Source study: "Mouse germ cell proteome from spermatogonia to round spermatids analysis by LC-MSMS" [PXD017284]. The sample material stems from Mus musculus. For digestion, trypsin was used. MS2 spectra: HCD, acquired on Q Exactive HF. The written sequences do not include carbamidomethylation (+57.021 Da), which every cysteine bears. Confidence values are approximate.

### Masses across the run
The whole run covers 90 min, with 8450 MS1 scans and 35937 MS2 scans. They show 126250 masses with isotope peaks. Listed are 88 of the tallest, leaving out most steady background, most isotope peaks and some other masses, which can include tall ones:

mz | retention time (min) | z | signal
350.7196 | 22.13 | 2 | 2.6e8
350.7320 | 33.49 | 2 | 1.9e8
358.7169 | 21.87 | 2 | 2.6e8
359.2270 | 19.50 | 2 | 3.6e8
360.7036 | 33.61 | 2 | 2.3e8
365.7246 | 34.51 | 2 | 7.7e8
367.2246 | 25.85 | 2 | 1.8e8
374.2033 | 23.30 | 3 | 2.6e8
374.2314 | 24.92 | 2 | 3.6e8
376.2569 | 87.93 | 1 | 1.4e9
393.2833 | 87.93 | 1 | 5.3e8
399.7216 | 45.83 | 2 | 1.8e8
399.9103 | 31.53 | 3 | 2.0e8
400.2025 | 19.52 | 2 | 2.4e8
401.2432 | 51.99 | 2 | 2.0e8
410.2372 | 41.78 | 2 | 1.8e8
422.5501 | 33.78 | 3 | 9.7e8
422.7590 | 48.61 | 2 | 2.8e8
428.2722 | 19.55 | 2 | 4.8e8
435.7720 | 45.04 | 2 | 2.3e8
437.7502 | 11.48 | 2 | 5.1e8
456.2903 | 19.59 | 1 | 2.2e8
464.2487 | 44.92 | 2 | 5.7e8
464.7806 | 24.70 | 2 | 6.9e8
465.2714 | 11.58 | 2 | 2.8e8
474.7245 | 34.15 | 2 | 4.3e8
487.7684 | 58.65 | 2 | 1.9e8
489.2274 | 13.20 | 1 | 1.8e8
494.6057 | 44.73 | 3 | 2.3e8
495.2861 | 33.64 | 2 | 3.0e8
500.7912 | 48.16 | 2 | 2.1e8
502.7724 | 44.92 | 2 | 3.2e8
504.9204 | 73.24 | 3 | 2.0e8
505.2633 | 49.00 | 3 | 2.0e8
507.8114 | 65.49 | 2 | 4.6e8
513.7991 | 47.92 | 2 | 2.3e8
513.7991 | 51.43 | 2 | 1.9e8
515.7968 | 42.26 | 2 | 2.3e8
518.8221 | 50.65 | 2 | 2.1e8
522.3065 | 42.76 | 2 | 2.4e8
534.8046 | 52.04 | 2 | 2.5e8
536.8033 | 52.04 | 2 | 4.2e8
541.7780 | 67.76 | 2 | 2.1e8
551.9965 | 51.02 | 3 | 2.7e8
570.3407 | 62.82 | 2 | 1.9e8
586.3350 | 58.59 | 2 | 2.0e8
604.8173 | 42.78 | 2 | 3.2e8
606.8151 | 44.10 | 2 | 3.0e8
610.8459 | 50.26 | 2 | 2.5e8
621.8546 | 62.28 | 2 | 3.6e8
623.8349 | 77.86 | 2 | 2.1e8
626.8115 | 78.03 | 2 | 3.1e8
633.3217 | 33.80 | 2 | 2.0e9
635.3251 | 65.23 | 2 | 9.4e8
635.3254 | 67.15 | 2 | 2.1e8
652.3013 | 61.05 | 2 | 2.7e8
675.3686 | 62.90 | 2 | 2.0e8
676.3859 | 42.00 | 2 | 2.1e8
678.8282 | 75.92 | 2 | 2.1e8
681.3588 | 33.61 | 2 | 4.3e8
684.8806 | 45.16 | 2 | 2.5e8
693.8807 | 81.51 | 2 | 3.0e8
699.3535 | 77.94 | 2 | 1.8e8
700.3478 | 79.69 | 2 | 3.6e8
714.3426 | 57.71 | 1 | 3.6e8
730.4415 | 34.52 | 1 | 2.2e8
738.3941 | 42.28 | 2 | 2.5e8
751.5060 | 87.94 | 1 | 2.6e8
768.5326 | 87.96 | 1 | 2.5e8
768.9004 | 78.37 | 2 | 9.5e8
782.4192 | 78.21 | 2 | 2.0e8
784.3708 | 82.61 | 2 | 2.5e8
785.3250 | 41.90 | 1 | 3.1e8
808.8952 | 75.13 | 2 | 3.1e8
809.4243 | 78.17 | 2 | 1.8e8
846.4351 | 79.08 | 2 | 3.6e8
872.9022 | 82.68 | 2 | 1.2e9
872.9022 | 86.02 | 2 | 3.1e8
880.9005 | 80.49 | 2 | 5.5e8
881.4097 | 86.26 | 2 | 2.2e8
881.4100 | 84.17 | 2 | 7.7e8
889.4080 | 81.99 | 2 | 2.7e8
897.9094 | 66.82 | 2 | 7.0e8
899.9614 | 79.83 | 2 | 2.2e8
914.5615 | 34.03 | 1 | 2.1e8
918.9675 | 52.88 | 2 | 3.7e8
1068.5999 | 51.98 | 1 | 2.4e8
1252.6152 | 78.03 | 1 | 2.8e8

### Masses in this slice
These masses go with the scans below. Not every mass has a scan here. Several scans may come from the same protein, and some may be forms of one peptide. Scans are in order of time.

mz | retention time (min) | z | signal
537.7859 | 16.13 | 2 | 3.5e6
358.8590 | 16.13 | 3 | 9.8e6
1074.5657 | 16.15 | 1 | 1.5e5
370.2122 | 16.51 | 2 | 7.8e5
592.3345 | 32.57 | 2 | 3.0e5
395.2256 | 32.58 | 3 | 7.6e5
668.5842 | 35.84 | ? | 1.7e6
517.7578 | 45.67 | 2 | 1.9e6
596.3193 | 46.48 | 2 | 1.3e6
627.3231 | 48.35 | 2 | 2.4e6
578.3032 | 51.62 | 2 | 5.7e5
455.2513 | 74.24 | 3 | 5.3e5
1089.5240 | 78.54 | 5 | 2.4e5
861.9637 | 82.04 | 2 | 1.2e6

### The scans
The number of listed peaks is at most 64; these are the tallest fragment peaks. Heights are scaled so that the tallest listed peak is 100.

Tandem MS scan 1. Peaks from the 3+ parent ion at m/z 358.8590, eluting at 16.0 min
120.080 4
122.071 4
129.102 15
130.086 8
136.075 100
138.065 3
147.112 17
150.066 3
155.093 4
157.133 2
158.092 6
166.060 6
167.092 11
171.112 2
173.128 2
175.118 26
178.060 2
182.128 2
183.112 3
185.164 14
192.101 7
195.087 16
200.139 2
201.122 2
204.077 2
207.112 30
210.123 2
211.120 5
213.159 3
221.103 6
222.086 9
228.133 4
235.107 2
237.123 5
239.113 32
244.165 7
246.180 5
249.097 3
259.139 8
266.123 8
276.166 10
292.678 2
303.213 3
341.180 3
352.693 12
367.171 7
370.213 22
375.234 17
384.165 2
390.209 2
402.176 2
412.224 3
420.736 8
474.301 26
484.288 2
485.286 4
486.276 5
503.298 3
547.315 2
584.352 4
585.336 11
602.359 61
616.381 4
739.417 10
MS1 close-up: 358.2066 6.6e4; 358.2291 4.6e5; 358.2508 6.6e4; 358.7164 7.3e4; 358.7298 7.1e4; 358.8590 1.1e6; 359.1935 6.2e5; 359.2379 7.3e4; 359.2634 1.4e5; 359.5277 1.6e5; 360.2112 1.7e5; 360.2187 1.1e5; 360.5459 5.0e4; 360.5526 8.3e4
Best candidate: AYTHQVVTR [confident]
Peak annotations:
120.080 4 none
122.071 4 none
129.102 15 none
130.086 8 none
136.075 100 imm. Y
138.065 3 none
147.112 17 none
150.066 3 none
155.093 4 none
157.133 2 none
158.092 6 y1-NH3
166.060 6 none
167.092 11 none
171.112 2 none
173.128 2 internal VT-CO
175.118 26 y1
178.060 2 none
182.128 2 none
183.112 3 internal VT-H2O
185.164 14 none
192.101 7 none
195.087 16 none
200.139 2 internal QV-CO
201.122 2 internal VT
204.077 2 none
207.112 30 a2
210.123 2 none
211.120 5 internal TH-CO
213.159 3 none
221.103 6 internal TH-H2O
222.086 9 none
228.133 4 internal QV
235.107 2 b2
237.123 5 none
239.113 32 internal TH
244.165 7 none
246.180 5 none
249.097 3 none
259.139 8 y2-NH3
266.123 8 internal HQ
276.166 10 y2
292.678 2 y5-H2O++
303.213 3 none
341.180 3 none
352.693 12 none
367.171 7 internal THQ
370.213 22 y6++
375.234 17 y3
384.165 2 internal YTH-H2O
390.209 2 none
402.176 2 internal YTH
412.224 3 y7-NH3++
420.736 8 y7++
474.301 26 y4
484.288 2 none
485.286 4 none
486.276 5 none
503.298 3 none
547.315 2 none
584.352 4 y5-H2O
585.336 11 y5-NH3
602.359 61 y5
616.381 4 none
739.417 10 y6

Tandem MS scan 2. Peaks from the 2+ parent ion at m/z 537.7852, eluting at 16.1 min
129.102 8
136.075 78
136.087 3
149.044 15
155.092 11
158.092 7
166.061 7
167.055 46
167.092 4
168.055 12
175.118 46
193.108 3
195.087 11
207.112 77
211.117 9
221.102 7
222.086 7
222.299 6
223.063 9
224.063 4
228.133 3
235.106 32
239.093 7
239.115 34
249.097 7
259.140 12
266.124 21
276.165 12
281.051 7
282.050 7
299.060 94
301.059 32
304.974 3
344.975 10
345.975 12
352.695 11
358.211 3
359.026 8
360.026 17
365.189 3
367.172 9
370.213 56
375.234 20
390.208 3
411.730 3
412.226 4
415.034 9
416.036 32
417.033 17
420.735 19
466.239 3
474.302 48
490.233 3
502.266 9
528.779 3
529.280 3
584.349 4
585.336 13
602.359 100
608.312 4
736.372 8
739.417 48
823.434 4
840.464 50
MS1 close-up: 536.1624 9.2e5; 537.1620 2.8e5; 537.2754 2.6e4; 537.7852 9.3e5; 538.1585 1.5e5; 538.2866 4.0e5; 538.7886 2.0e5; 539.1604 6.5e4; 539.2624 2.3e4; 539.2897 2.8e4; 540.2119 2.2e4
Same neutral mass as scan 1, at another charge and at about the same time. The peaks in common include scan 1's y1, y2, y3, y4, y5, y6, y6++ and y7++.
Best candidate: AYTHQVVTR [confident]
Peak annotations:
129.102 8 none
136.075 78 imm. Y
136.087 3 none
149.044 15 none
155.092 11 none
158.092 7 y1-NH3
166.061 7 none
167.055 46 none
167.092 4 none
168.055 12 none
175.118 46 y1
193.108 3 none
195.087 11 none
207.112 77 a2
211.117 9 internal TH-CO
221.102 7 internal TH-H2O
222.086 7 none
222.299 6 none
223.063 9 none
224.063 4 none
228.133 3 internal QV
235.106 32 b2
239.093 7 none
239.115 34 internal TH
249.097 7 none
259.140 12 y2-NH3
266.124 21 internal HQ
276.165 12 y2
281.051 7 none
282.050 7 none
299.060 94 none
301.059 32 none
304.974 3 none
344.975 10 none
345.975 12 none
352.695 11 none
358.211 3 y3-NH3
359.026 8 none
360.026 17 none
365.189 3 internal HQV
367.172 9 internal THQ
370.213 56 y6++
375.234 20 y3
390.208 3 none
411.730 3 y7-H2O++
412.226 4 y7-NH3++
415.034 9 none
416.036 32 none
417.033 17 none
420.735 19 y7++
466.239 3 internal THQV
474.302 48 y4
490.233 3 none
502.266 9 y8++
528.779 3 parent-H2O++
529.280 3 parent-H2O++ M+1
584.349 4 y5-H2O
585.336 13 y5-NH3
602.359 100 y5
608.312 4 none
736.372 8 none
739.417 48 y6
823.434 4 y7-NH3
840.464 50 y7

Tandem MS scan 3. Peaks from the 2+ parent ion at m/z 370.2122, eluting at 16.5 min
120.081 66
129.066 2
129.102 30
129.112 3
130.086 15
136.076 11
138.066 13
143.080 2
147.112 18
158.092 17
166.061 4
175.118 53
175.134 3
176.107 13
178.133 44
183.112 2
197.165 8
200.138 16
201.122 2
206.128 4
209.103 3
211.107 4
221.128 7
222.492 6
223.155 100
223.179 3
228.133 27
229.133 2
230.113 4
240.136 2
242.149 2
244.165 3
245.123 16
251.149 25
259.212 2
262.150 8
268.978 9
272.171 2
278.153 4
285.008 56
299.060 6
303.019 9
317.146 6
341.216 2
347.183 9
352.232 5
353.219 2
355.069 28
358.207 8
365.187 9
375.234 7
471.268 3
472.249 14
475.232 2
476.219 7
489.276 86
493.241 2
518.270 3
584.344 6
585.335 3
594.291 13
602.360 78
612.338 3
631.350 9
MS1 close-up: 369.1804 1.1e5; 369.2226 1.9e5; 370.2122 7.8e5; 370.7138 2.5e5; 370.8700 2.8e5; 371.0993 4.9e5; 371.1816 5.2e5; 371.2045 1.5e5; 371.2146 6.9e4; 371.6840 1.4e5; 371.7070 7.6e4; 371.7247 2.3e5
Best candidate: HLSLGGR [likely]
Peak annotations:
120.081 66 none
129.066 2 none
129.102 30 none
129.112 3 imm. R
130.086 15 none
136.076 11 none
138.066 13 none
143.080 2 none
147.112 18 none
158.092 17 y1-NH3
166.061 4 none
175.118 53 y1
175.134 3 none
176.107 13 none
178.133 44 none
183.112 2 internal LS-H2O
197.165 8 none
200.138 16 none
201.122 2 internal LS
206.128 4 none
209.103 3 none
211.107 4 none
221.128 7 none
222.492 6 none
223.155 100 a2
223.179 3 none
228.133 27 internal LGG
229.133 2 none
230.113 4 none
240.136 2 none
242.149 2 none
244.165 3 none
245.123 16 none
251.149 25 b2
259.212 2 none
262.150 8 none
268.978 9 none
272.171 2 none
278.153 4 none
285.008 56 none
299.060 6 none
303.019 9 none
317.146 6 none
341.216 2 none
347.183 9 none
352.232 5 none
353.219 2 none
355.069 28 none
358.207 8 none
365.187 9 none
375.234 7 none
471.268 3 y5-H2O
472.249 14 y5-NH3
475.232 2 none
476.219 7 none
489.276 86 y5
493.241 2 none
518.270 3 none
584.344 6 y6-H2O
585.335 3 y6-NH3
594.291 13 none
602.360 78 y6
612.338 3 none
631.350 9 none

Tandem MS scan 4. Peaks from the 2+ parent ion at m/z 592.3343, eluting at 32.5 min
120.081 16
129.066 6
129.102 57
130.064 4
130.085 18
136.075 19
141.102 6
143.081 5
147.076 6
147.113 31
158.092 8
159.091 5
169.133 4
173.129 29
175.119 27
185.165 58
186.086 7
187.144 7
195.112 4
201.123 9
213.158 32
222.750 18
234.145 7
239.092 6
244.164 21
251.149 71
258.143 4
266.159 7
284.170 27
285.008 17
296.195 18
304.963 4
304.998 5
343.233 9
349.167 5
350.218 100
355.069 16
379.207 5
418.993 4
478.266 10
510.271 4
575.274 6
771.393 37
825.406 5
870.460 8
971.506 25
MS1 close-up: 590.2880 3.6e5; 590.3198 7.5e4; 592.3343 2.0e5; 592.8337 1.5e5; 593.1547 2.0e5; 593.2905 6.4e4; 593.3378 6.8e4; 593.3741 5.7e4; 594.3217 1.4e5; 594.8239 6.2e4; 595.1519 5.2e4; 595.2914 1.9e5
Best candidate: LVTVSESALHK [confident]
Peak annotations:
120.081 16 none
129.066 6 none
129.102 57 y1-H2O
130.064 4 none
130.085 18 y1-NH3
136.075 19 none
141.102 6 none
143.081 5 none
147.076 6 none
147.113 31 y1
158.092 8 none
159.091 5 none
169.133 4 none
173.129 29 none
175.119 27 none
185.165 58 a2
186.086 7 none
187.144 7 none
195.112 4 none
201.123 9 none
213.158 32 b2
222.750 18 none
234.145 7 none
239.092 6 none
244.164 21 none
251.149 71 none
258.143 4 none
266.159 7 y2-H2O
284.170 27 y2
285.008 17 none
296.195 18 b3-H2O
304.963 4 none
304.998 5 none
343.233 9 none
349.167 5 none
350.218 100 none
355.069 16 none
379.207 5 none
418.993 4 none
478.266 10 none
510.271 4 b10-H2O++
575.274 6 none
771.393 37 y7
825.406 5 none
870.460 8 y8
971.506 25 y9

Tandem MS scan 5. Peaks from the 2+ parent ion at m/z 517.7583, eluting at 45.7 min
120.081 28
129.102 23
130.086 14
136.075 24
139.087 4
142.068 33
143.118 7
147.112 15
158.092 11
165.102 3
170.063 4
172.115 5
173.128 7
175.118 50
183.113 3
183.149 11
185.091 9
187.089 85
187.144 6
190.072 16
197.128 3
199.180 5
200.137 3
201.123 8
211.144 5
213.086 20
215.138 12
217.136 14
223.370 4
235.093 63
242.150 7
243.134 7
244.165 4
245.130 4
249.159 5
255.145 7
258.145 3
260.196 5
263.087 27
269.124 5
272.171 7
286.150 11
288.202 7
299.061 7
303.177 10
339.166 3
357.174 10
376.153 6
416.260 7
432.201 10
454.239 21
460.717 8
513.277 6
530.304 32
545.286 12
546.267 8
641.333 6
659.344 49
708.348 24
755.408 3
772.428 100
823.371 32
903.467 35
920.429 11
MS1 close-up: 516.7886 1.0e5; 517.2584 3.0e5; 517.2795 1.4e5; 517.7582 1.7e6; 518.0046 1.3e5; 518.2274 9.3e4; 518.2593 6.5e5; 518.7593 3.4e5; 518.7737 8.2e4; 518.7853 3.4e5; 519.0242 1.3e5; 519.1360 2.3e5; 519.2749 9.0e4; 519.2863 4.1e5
Best candidate: MMLENLQR [confident]
Peak annotations:
120.081 28 none
129.102 23 none
130.086 14 none
136.075 24 none
139.087 4 none
142.068 33 none
143.118 7 none
147.112 15 none
158.092 11 y1-NH3
165.102 3 none
170.063 4 none
172.115 5 none
173.128 7 none
175.118 50 y1
183.113 3 none
183.149 11 none
185.091 9 none
187.089 85 none
187.144 6 none
190.072 16 none
197.128 3 none
199.180 5 none
200.137 3 none
201.123 8 none
211.144 5 none
213.086 20 none
215.138 12 internal LE-CO
217.136 14 internal ML-CO
223.370 4 none
235.093 63 a2
242.150 7 internal LQ
243.134 7 internal LE
244.165 4 none
245.130 4 internal ML
249.159 5 none
255.145 7 none
258.145 3 none
260.196 5 none
263.087 27 b2
269.124 5 none
272.171 7 none
286.150 11 y2-NH3
288.202 7 none
299.061 7 none
303.177 10 y2
339.166 3 internal LEN-H2O
357.174 10 internal LEN
376.153 6 none
416.260 7 y3
432.201 10 none
454.239 21 none
460.717 8 none
513.277 6 y4-NH3
530.304 32 y4
545.286 12 none
546.267 8 none
641.333 6 y5-H2O
659.344 49 y5
708.348 24 none
755.408 3 y6-NH3
772.428 100 y6
823.371 32 none
903.467 35 y7
920.429 11 none

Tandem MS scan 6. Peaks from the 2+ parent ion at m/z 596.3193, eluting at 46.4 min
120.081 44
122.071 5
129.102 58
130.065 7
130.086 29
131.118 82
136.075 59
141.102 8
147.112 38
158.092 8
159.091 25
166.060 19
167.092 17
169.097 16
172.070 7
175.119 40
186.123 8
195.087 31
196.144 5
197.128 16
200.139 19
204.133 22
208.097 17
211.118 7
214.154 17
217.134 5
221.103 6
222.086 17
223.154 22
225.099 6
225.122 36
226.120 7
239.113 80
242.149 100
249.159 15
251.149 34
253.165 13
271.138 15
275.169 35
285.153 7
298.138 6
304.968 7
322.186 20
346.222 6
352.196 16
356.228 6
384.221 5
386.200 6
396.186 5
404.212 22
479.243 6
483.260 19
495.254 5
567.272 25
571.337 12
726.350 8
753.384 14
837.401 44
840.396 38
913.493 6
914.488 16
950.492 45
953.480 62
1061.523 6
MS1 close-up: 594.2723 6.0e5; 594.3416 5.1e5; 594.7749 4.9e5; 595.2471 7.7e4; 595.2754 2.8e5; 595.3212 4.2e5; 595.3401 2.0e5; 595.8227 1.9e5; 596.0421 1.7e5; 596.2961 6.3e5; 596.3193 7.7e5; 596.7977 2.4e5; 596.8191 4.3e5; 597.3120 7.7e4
Best candidate: LQIGNVYEAGK [possible]; else LQLGNVYEAGK [possible]
Leucine and isoleucine cannot be told apart here.
Peak annotations under the best match:
120.081 44 none
122.071 5 none
129.102 58 y1-H2O
130.065 7 none
130.086 29 y1-NH3
131.118 82 none
136.075 59 imm. Y
141.102 8 none
147.112 38 y1
158.092 8 none
159.091 25 none
166.060 19 none
167.092 17 none
169.097 16 none
172.070 7 none
175.119 40 none
186.123 8 y2-H2O
195.087 31 none
196.144 5 none
197.128 16 none
200.139 19 none
204.133 22 y2
208.097 17 none
211.118 7 none
214.154 17 a2
217.134 5 none
221.103 6 none
222.086 17 none
223.154 22 none
225.099 6 none
225.122 36 b2-NH3
226.120 7 none
239.113 80 none
242.149 100 b2
249.159 15 none
251.149 34 none
253.165 13 none
271.138 15 internal GNV
275.169 35 y3
285.153 7 internal IGN
298.138 6 none
304.968 7 none
322.186 20 none
346.222 6 none
352.196 16 none
356.228 6 none
384.221 5 internal IGNV
386.200 6 y4-H2O
396.186 5 none
404.212 22 y4
479.243 6 none
483.260 19 none
495.254 5 none
567.272 25 y5
571.337 12 none
726.350 8 none
753.384 14 none
837.401 44 y8
840.396 38 none
913.493 6 none
914.488 16 none
950.492 45 y9
953.480 62 none
1061.523 6 y10-NH3
Likely co-fragmented peptide: THLNFQEFR/2 at m/z 596.30, with y1 175.119, b2 239.113, y2 322.186, b3 352.196, y5 726.350, y6 840.396, y7 953.480

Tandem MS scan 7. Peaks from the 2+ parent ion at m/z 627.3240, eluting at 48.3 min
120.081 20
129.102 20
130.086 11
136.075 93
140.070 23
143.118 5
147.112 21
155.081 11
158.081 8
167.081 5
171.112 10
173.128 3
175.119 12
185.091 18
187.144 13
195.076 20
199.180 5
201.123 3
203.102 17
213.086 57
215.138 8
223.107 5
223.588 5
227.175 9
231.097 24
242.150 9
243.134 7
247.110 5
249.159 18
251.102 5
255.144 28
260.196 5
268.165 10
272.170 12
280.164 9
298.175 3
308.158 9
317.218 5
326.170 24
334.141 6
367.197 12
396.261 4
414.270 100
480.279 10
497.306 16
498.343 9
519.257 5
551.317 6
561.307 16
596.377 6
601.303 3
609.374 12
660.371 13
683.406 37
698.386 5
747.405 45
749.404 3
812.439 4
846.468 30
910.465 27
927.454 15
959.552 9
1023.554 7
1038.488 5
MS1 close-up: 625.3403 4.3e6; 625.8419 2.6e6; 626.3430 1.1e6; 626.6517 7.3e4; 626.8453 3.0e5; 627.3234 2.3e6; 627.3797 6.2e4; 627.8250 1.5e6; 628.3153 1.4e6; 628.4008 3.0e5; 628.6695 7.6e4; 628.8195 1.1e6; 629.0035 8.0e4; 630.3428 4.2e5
Best candidate: ETLYSVM[Oxidation]PGLK [confident]
Peak annotations:
120.081 20 none
129.102 20 y1-H2O
130.086 11 y1-NH3
136.075 93 imm. Y
140.070 23 none
143.118 5 internal GL-CO
147.112 21 y1
155.081 11 internal PG
158.081 8 none
167.081 5 none
171.112 10 internal GL
173.128 3 none
175.119 12 none
185.091 18 none
187.144 13 internal TL-CO
195.076 20 none
199.180 5 none
201.123 3 none
203.102 17 a2
213.086 57 b2-H2O
215.138 8 internal TL
223.107 5 internal YS-CO
223.588 5 none
227.175 9 none
231.097 24 b2
242.150 9 none
243.134 7 none
247.110 5 internal VM[Oxidation]
249.159 18 none
251.102 5 internal YS
255.144 28 none
260.196 5 y2
268.165 10 internal PGL
272.170 12 none
280.164 9 none
298.175 3 none
308.158 9 none
317.218 5 y3
326.170 24 b3-H2O
334.141 6 internal SVM[Oxidation]
367.197 12 none
396.261 4 y4-H2O
414.270 100 y4
480.279 10 none
497.306 16 y5-CH4SO
498.343 9 none
519.257 5 none
551.317 6 none
561.307 16 y5
596.377 6 y6-CH4SO
601.303 3 none
609.374 12 none
660.371 13 y6
683.406 37 y7-CH4SO
698.386 5 none
747.405 45 y7
749.404 3 none
812.439 4 none
846.468 30 y8-CH4SO
910.465 27 y8
927.454 15 none
959.552 9 y9-CH4SO
1023.554 7 y9
1038.488 5 none

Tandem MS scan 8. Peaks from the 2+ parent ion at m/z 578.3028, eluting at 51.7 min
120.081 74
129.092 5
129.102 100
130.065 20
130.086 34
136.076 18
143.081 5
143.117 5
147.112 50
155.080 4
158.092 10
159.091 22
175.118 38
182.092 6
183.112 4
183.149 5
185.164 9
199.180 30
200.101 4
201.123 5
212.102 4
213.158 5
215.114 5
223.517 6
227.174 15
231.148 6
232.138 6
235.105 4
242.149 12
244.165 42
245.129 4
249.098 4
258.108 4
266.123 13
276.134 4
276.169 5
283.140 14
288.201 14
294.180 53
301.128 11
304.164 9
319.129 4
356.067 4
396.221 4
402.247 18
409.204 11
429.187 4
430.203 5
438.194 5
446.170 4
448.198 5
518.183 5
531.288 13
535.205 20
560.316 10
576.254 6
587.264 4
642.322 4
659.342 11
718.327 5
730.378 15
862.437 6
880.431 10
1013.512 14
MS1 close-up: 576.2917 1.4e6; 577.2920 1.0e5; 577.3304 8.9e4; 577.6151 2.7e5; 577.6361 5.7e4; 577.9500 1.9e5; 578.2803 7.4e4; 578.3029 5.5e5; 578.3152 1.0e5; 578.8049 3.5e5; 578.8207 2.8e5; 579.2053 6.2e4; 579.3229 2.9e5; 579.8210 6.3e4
Best candidate: KFGVLSDN[Deamidated]FK [possible]
Peak annotations:
120.081 74 imm. F
129.092 5 none
129.102 100 y1-H2O
130.065 20 none
130.086 34 y1-NH3
136.076 18 none
143.081 5 none
143.117 5 none
147.112 50 y1
155.080 4 none
158.092 10 none
159.091 22 none
175.118 38 none
182.092 6 none
183.112 4 none
183.149 5 none
185.164 9 none
199.180 30 none
200.101 4 none
201.123 5 none
212.102 4 none
213.158 5 none
215.114 5 none
223.517 6 none
227.174 15 none
231.148 6 none
232.138 6 none
235.105 4 none
242.149 12 none
244.165 42 none
245.129 4 none
249.098 4 none
258.108 4 none
266.123 13 none
276.134 4 none
276.169 5 b2
283.140 14 none
288.201 14 none
294.180 53 y2
301.128 11 none
304.164 9 internal FGV
319.129 4 none
356.067 4 none
396.221 4 none
402.247 18 none
409.204 11 y3
429.187 4 none
430.203 5 none
438.194 5 none
446.170 4 none
448.198 5 none
518.183 5 none
531.288 13 none
535.205 20 none
560.316 10 none
576.254 6 none
587.264 4 none
642.322 4 none
659.342 11 none
718.327 5 none
730.378 15 b7-NH3
862.437 6 b8
880.431 10 y8
1013.512 14 none

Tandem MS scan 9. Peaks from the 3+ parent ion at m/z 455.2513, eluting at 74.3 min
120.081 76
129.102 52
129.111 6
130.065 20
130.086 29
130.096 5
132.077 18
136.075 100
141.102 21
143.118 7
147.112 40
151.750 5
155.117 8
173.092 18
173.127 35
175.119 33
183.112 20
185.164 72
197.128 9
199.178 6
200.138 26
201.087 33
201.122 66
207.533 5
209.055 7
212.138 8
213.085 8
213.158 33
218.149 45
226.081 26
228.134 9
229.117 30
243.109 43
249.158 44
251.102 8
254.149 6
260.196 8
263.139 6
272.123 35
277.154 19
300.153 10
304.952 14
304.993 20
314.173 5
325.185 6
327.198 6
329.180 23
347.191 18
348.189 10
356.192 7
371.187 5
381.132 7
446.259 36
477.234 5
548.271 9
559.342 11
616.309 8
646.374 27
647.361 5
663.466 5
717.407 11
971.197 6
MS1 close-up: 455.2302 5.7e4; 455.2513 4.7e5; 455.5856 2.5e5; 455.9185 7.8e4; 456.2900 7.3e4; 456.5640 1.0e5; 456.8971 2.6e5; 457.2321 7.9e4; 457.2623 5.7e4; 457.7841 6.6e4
Best candidate: YIAEAVASIVEAK [confident]
Peak annotations:
120.081 76 none
129.102 52 y1-H2O
129.111 6 none
130.065 20 none
130.086 29 y1-NH3
130.096 5 none
132.077 18 none
136.075 100 imm. Y
141.102 21 none
143.118 7 none
147.112 40 y1
151.750 5 none
155.117 8 none
173.092 18 none
173.127 35 none
175.119 33 none
183.112 20 none
185.164 72 none
197.128 9 none
199.178 6 none
200.138 26 y2-H2O
201.087 33 none
201.122 66 y2-NH3
207.533 5 none
209.055 7 none
212.138 8 none
213.085 8 none
213.158 33 none
218.149 45 y2
226.081 26 none
228.134 9 none
229.117 30 none
243.109 43 none
249.158 44 a2
251.102 8 none
254.149 6 none
260.196 8 none
263.139 6 none
272.123 35 internal AEA
277.154 19 b2
300.153 10 internal EAV
304.952 14 none
304.993 20 none
314.173 5 none
325.185 6 none
327.198 6 none
329.180 23 y3-H2O
347.191 18 y3
348.189 10 b3
356.192 7 none
371.187 5 none
381.132 7 none
446.259 36 y4
477.234 5 b4
548.271 9 b5
559.342 11 y5
616.309 8 none
646.374 27 y6
647.361 5 none
663.466 5 none
717.407 11 y7
971.197 6 none

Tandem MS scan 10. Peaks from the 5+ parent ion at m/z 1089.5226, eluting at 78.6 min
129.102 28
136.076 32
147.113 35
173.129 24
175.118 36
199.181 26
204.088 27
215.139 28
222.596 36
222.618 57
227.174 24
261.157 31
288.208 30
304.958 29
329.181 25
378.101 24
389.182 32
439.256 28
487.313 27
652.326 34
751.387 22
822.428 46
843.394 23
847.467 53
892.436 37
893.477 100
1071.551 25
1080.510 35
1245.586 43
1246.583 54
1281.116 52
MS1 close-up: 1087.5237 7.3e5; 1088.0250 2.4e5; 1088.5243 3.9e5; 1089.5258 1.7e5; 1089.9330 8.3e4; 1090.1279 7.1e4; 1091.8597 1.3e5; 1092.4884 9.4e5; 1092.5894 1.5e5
Best candidate: unidentified

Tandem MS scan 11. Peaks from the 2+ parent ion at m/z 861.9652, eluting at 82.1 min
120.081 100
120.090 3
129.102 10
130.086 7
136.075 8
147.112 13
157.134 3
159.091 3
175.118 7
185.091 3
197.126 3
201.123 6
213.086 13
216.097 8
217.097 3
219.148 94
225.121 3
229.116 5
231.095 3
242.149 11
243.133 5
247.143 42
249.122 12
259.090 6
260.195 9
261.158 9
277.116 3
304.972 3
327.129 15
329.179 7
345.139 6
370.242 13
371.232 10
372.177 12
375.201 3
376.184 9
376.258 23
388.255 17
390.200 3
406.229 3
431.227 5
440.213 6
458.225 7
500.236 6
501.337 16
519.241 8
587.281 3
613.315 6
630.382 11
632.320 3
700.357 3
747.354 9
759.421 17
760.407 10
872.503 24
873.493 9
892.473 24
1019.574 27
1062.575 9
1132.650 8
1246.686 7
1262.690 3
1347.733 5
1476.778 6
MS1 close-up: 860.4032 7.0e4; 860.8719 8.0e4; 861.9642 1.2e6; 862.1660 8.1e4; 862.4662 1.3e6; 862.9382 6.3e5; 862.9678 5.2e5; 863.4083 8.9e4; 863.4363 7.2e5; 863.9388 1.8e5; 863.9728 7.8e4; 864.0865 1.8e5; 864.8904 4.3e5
Best candidate: FVETNLFLEEIQIK [confident]
Peak annotations:
120.081 100 imm. F
120.090 3 none
129.102 10 y1-H2O
130.086 7 y1-NH3
136.075 8 none
147.112 13 y1
157.134 3 none
159.091 3 none
175.118 7 none
185.091 3 none
197.126 3 none
201.123 6 internal VE-CO
213.086 13 internal ET-H2O
216.097 8 internal TN
217.097 3 none
219.148 94 a2
225.121 3 internal LE-H2O
229.116 5 internal VE
231.095 3 internal ET
242.149 11 internal IQ
243.133 5 internal LE
247.143 42 b2
249.122 12 none
259.090 6 internal EE
260.195 9 y2
261.158 9 internal LF
277.116 3 none
304.972 3 none
327.129 15 internal ETN-H2O
329.179 7 internal TNL
345.139 6 internal ETN
370.242 13 y3-H2O
371.232 10 y3-NH3
372.177 12 internal LEE
375.201 3 internal NLF
376.184 9 b3
376.258 23 none
388.255 17 y3
390.200 3 internal FLE
406.229 3 none
431.227 5 none
440.213 6 none
458.225 7 internal ETNL
500.236 6 none
501.337 16 y4
519.241 8 internal FLEE
587.281 3 none
613.315 6 none
630.382 11 y5
632.320 3 none
700.357 3 none
747.354 9 none
759.421 17 y6
760.407 10 none
872.503 24 y7
873.493 9 none
892.473 24 none
1019.574 27 y8
1062.575 9 none
1132.650 8 y9
1246.686 7 y10
1262.690 3 none
1347.733 5 y11
1476.778 6 y12

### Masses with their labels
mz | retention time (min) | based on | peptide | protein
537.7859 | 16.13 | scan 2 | AYTHQVVTR | Cdk7
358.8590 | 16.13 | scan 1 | AYTHQVVTR | Cdk7
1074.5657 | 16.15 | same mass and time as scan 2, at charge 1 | AYTHQVVTR | Cdk7
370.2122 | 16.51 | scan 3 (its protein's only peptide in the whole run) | HLSLGGR (uncertain) | Znf697, if the peptide is right (rests on one peptide)
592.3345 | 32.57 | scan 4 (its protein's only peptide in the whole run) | LVTVSESALHK | Brca2 (rests on one peptide)
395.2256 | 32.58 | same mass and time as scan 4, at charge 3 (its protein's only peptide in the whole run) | LVTVSESALHK | Brca2 (rests on one peptide)
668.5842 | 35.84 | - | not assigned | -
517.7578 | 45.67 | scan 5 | MMLENLQR | a variant or close relative of Upf2
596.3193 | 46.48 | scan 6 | LQIGNVYEAGK (I or L uncertain) | Haus6
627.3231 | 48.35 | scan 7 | ETLYSVM[Oxidation]PGLK | ITIH4 of Bos taurus, a contaminant
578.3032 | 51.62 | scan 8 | KFGVLSDN[Deamidated]FK (only a guess) | Ppat, if the peptide is right
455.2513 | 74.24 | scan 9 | YIAEAVASIVEAK | Upf2
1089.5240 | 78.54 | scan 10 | not assigned | -
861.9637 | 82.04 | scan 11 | FVETNLFLEEIQIK | Scyl1

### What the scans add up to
- Scans 5 and 9: 2 peptides of Regulator of nonsense transcripts 2 (Upf2, A2AT37) or of its close relatives.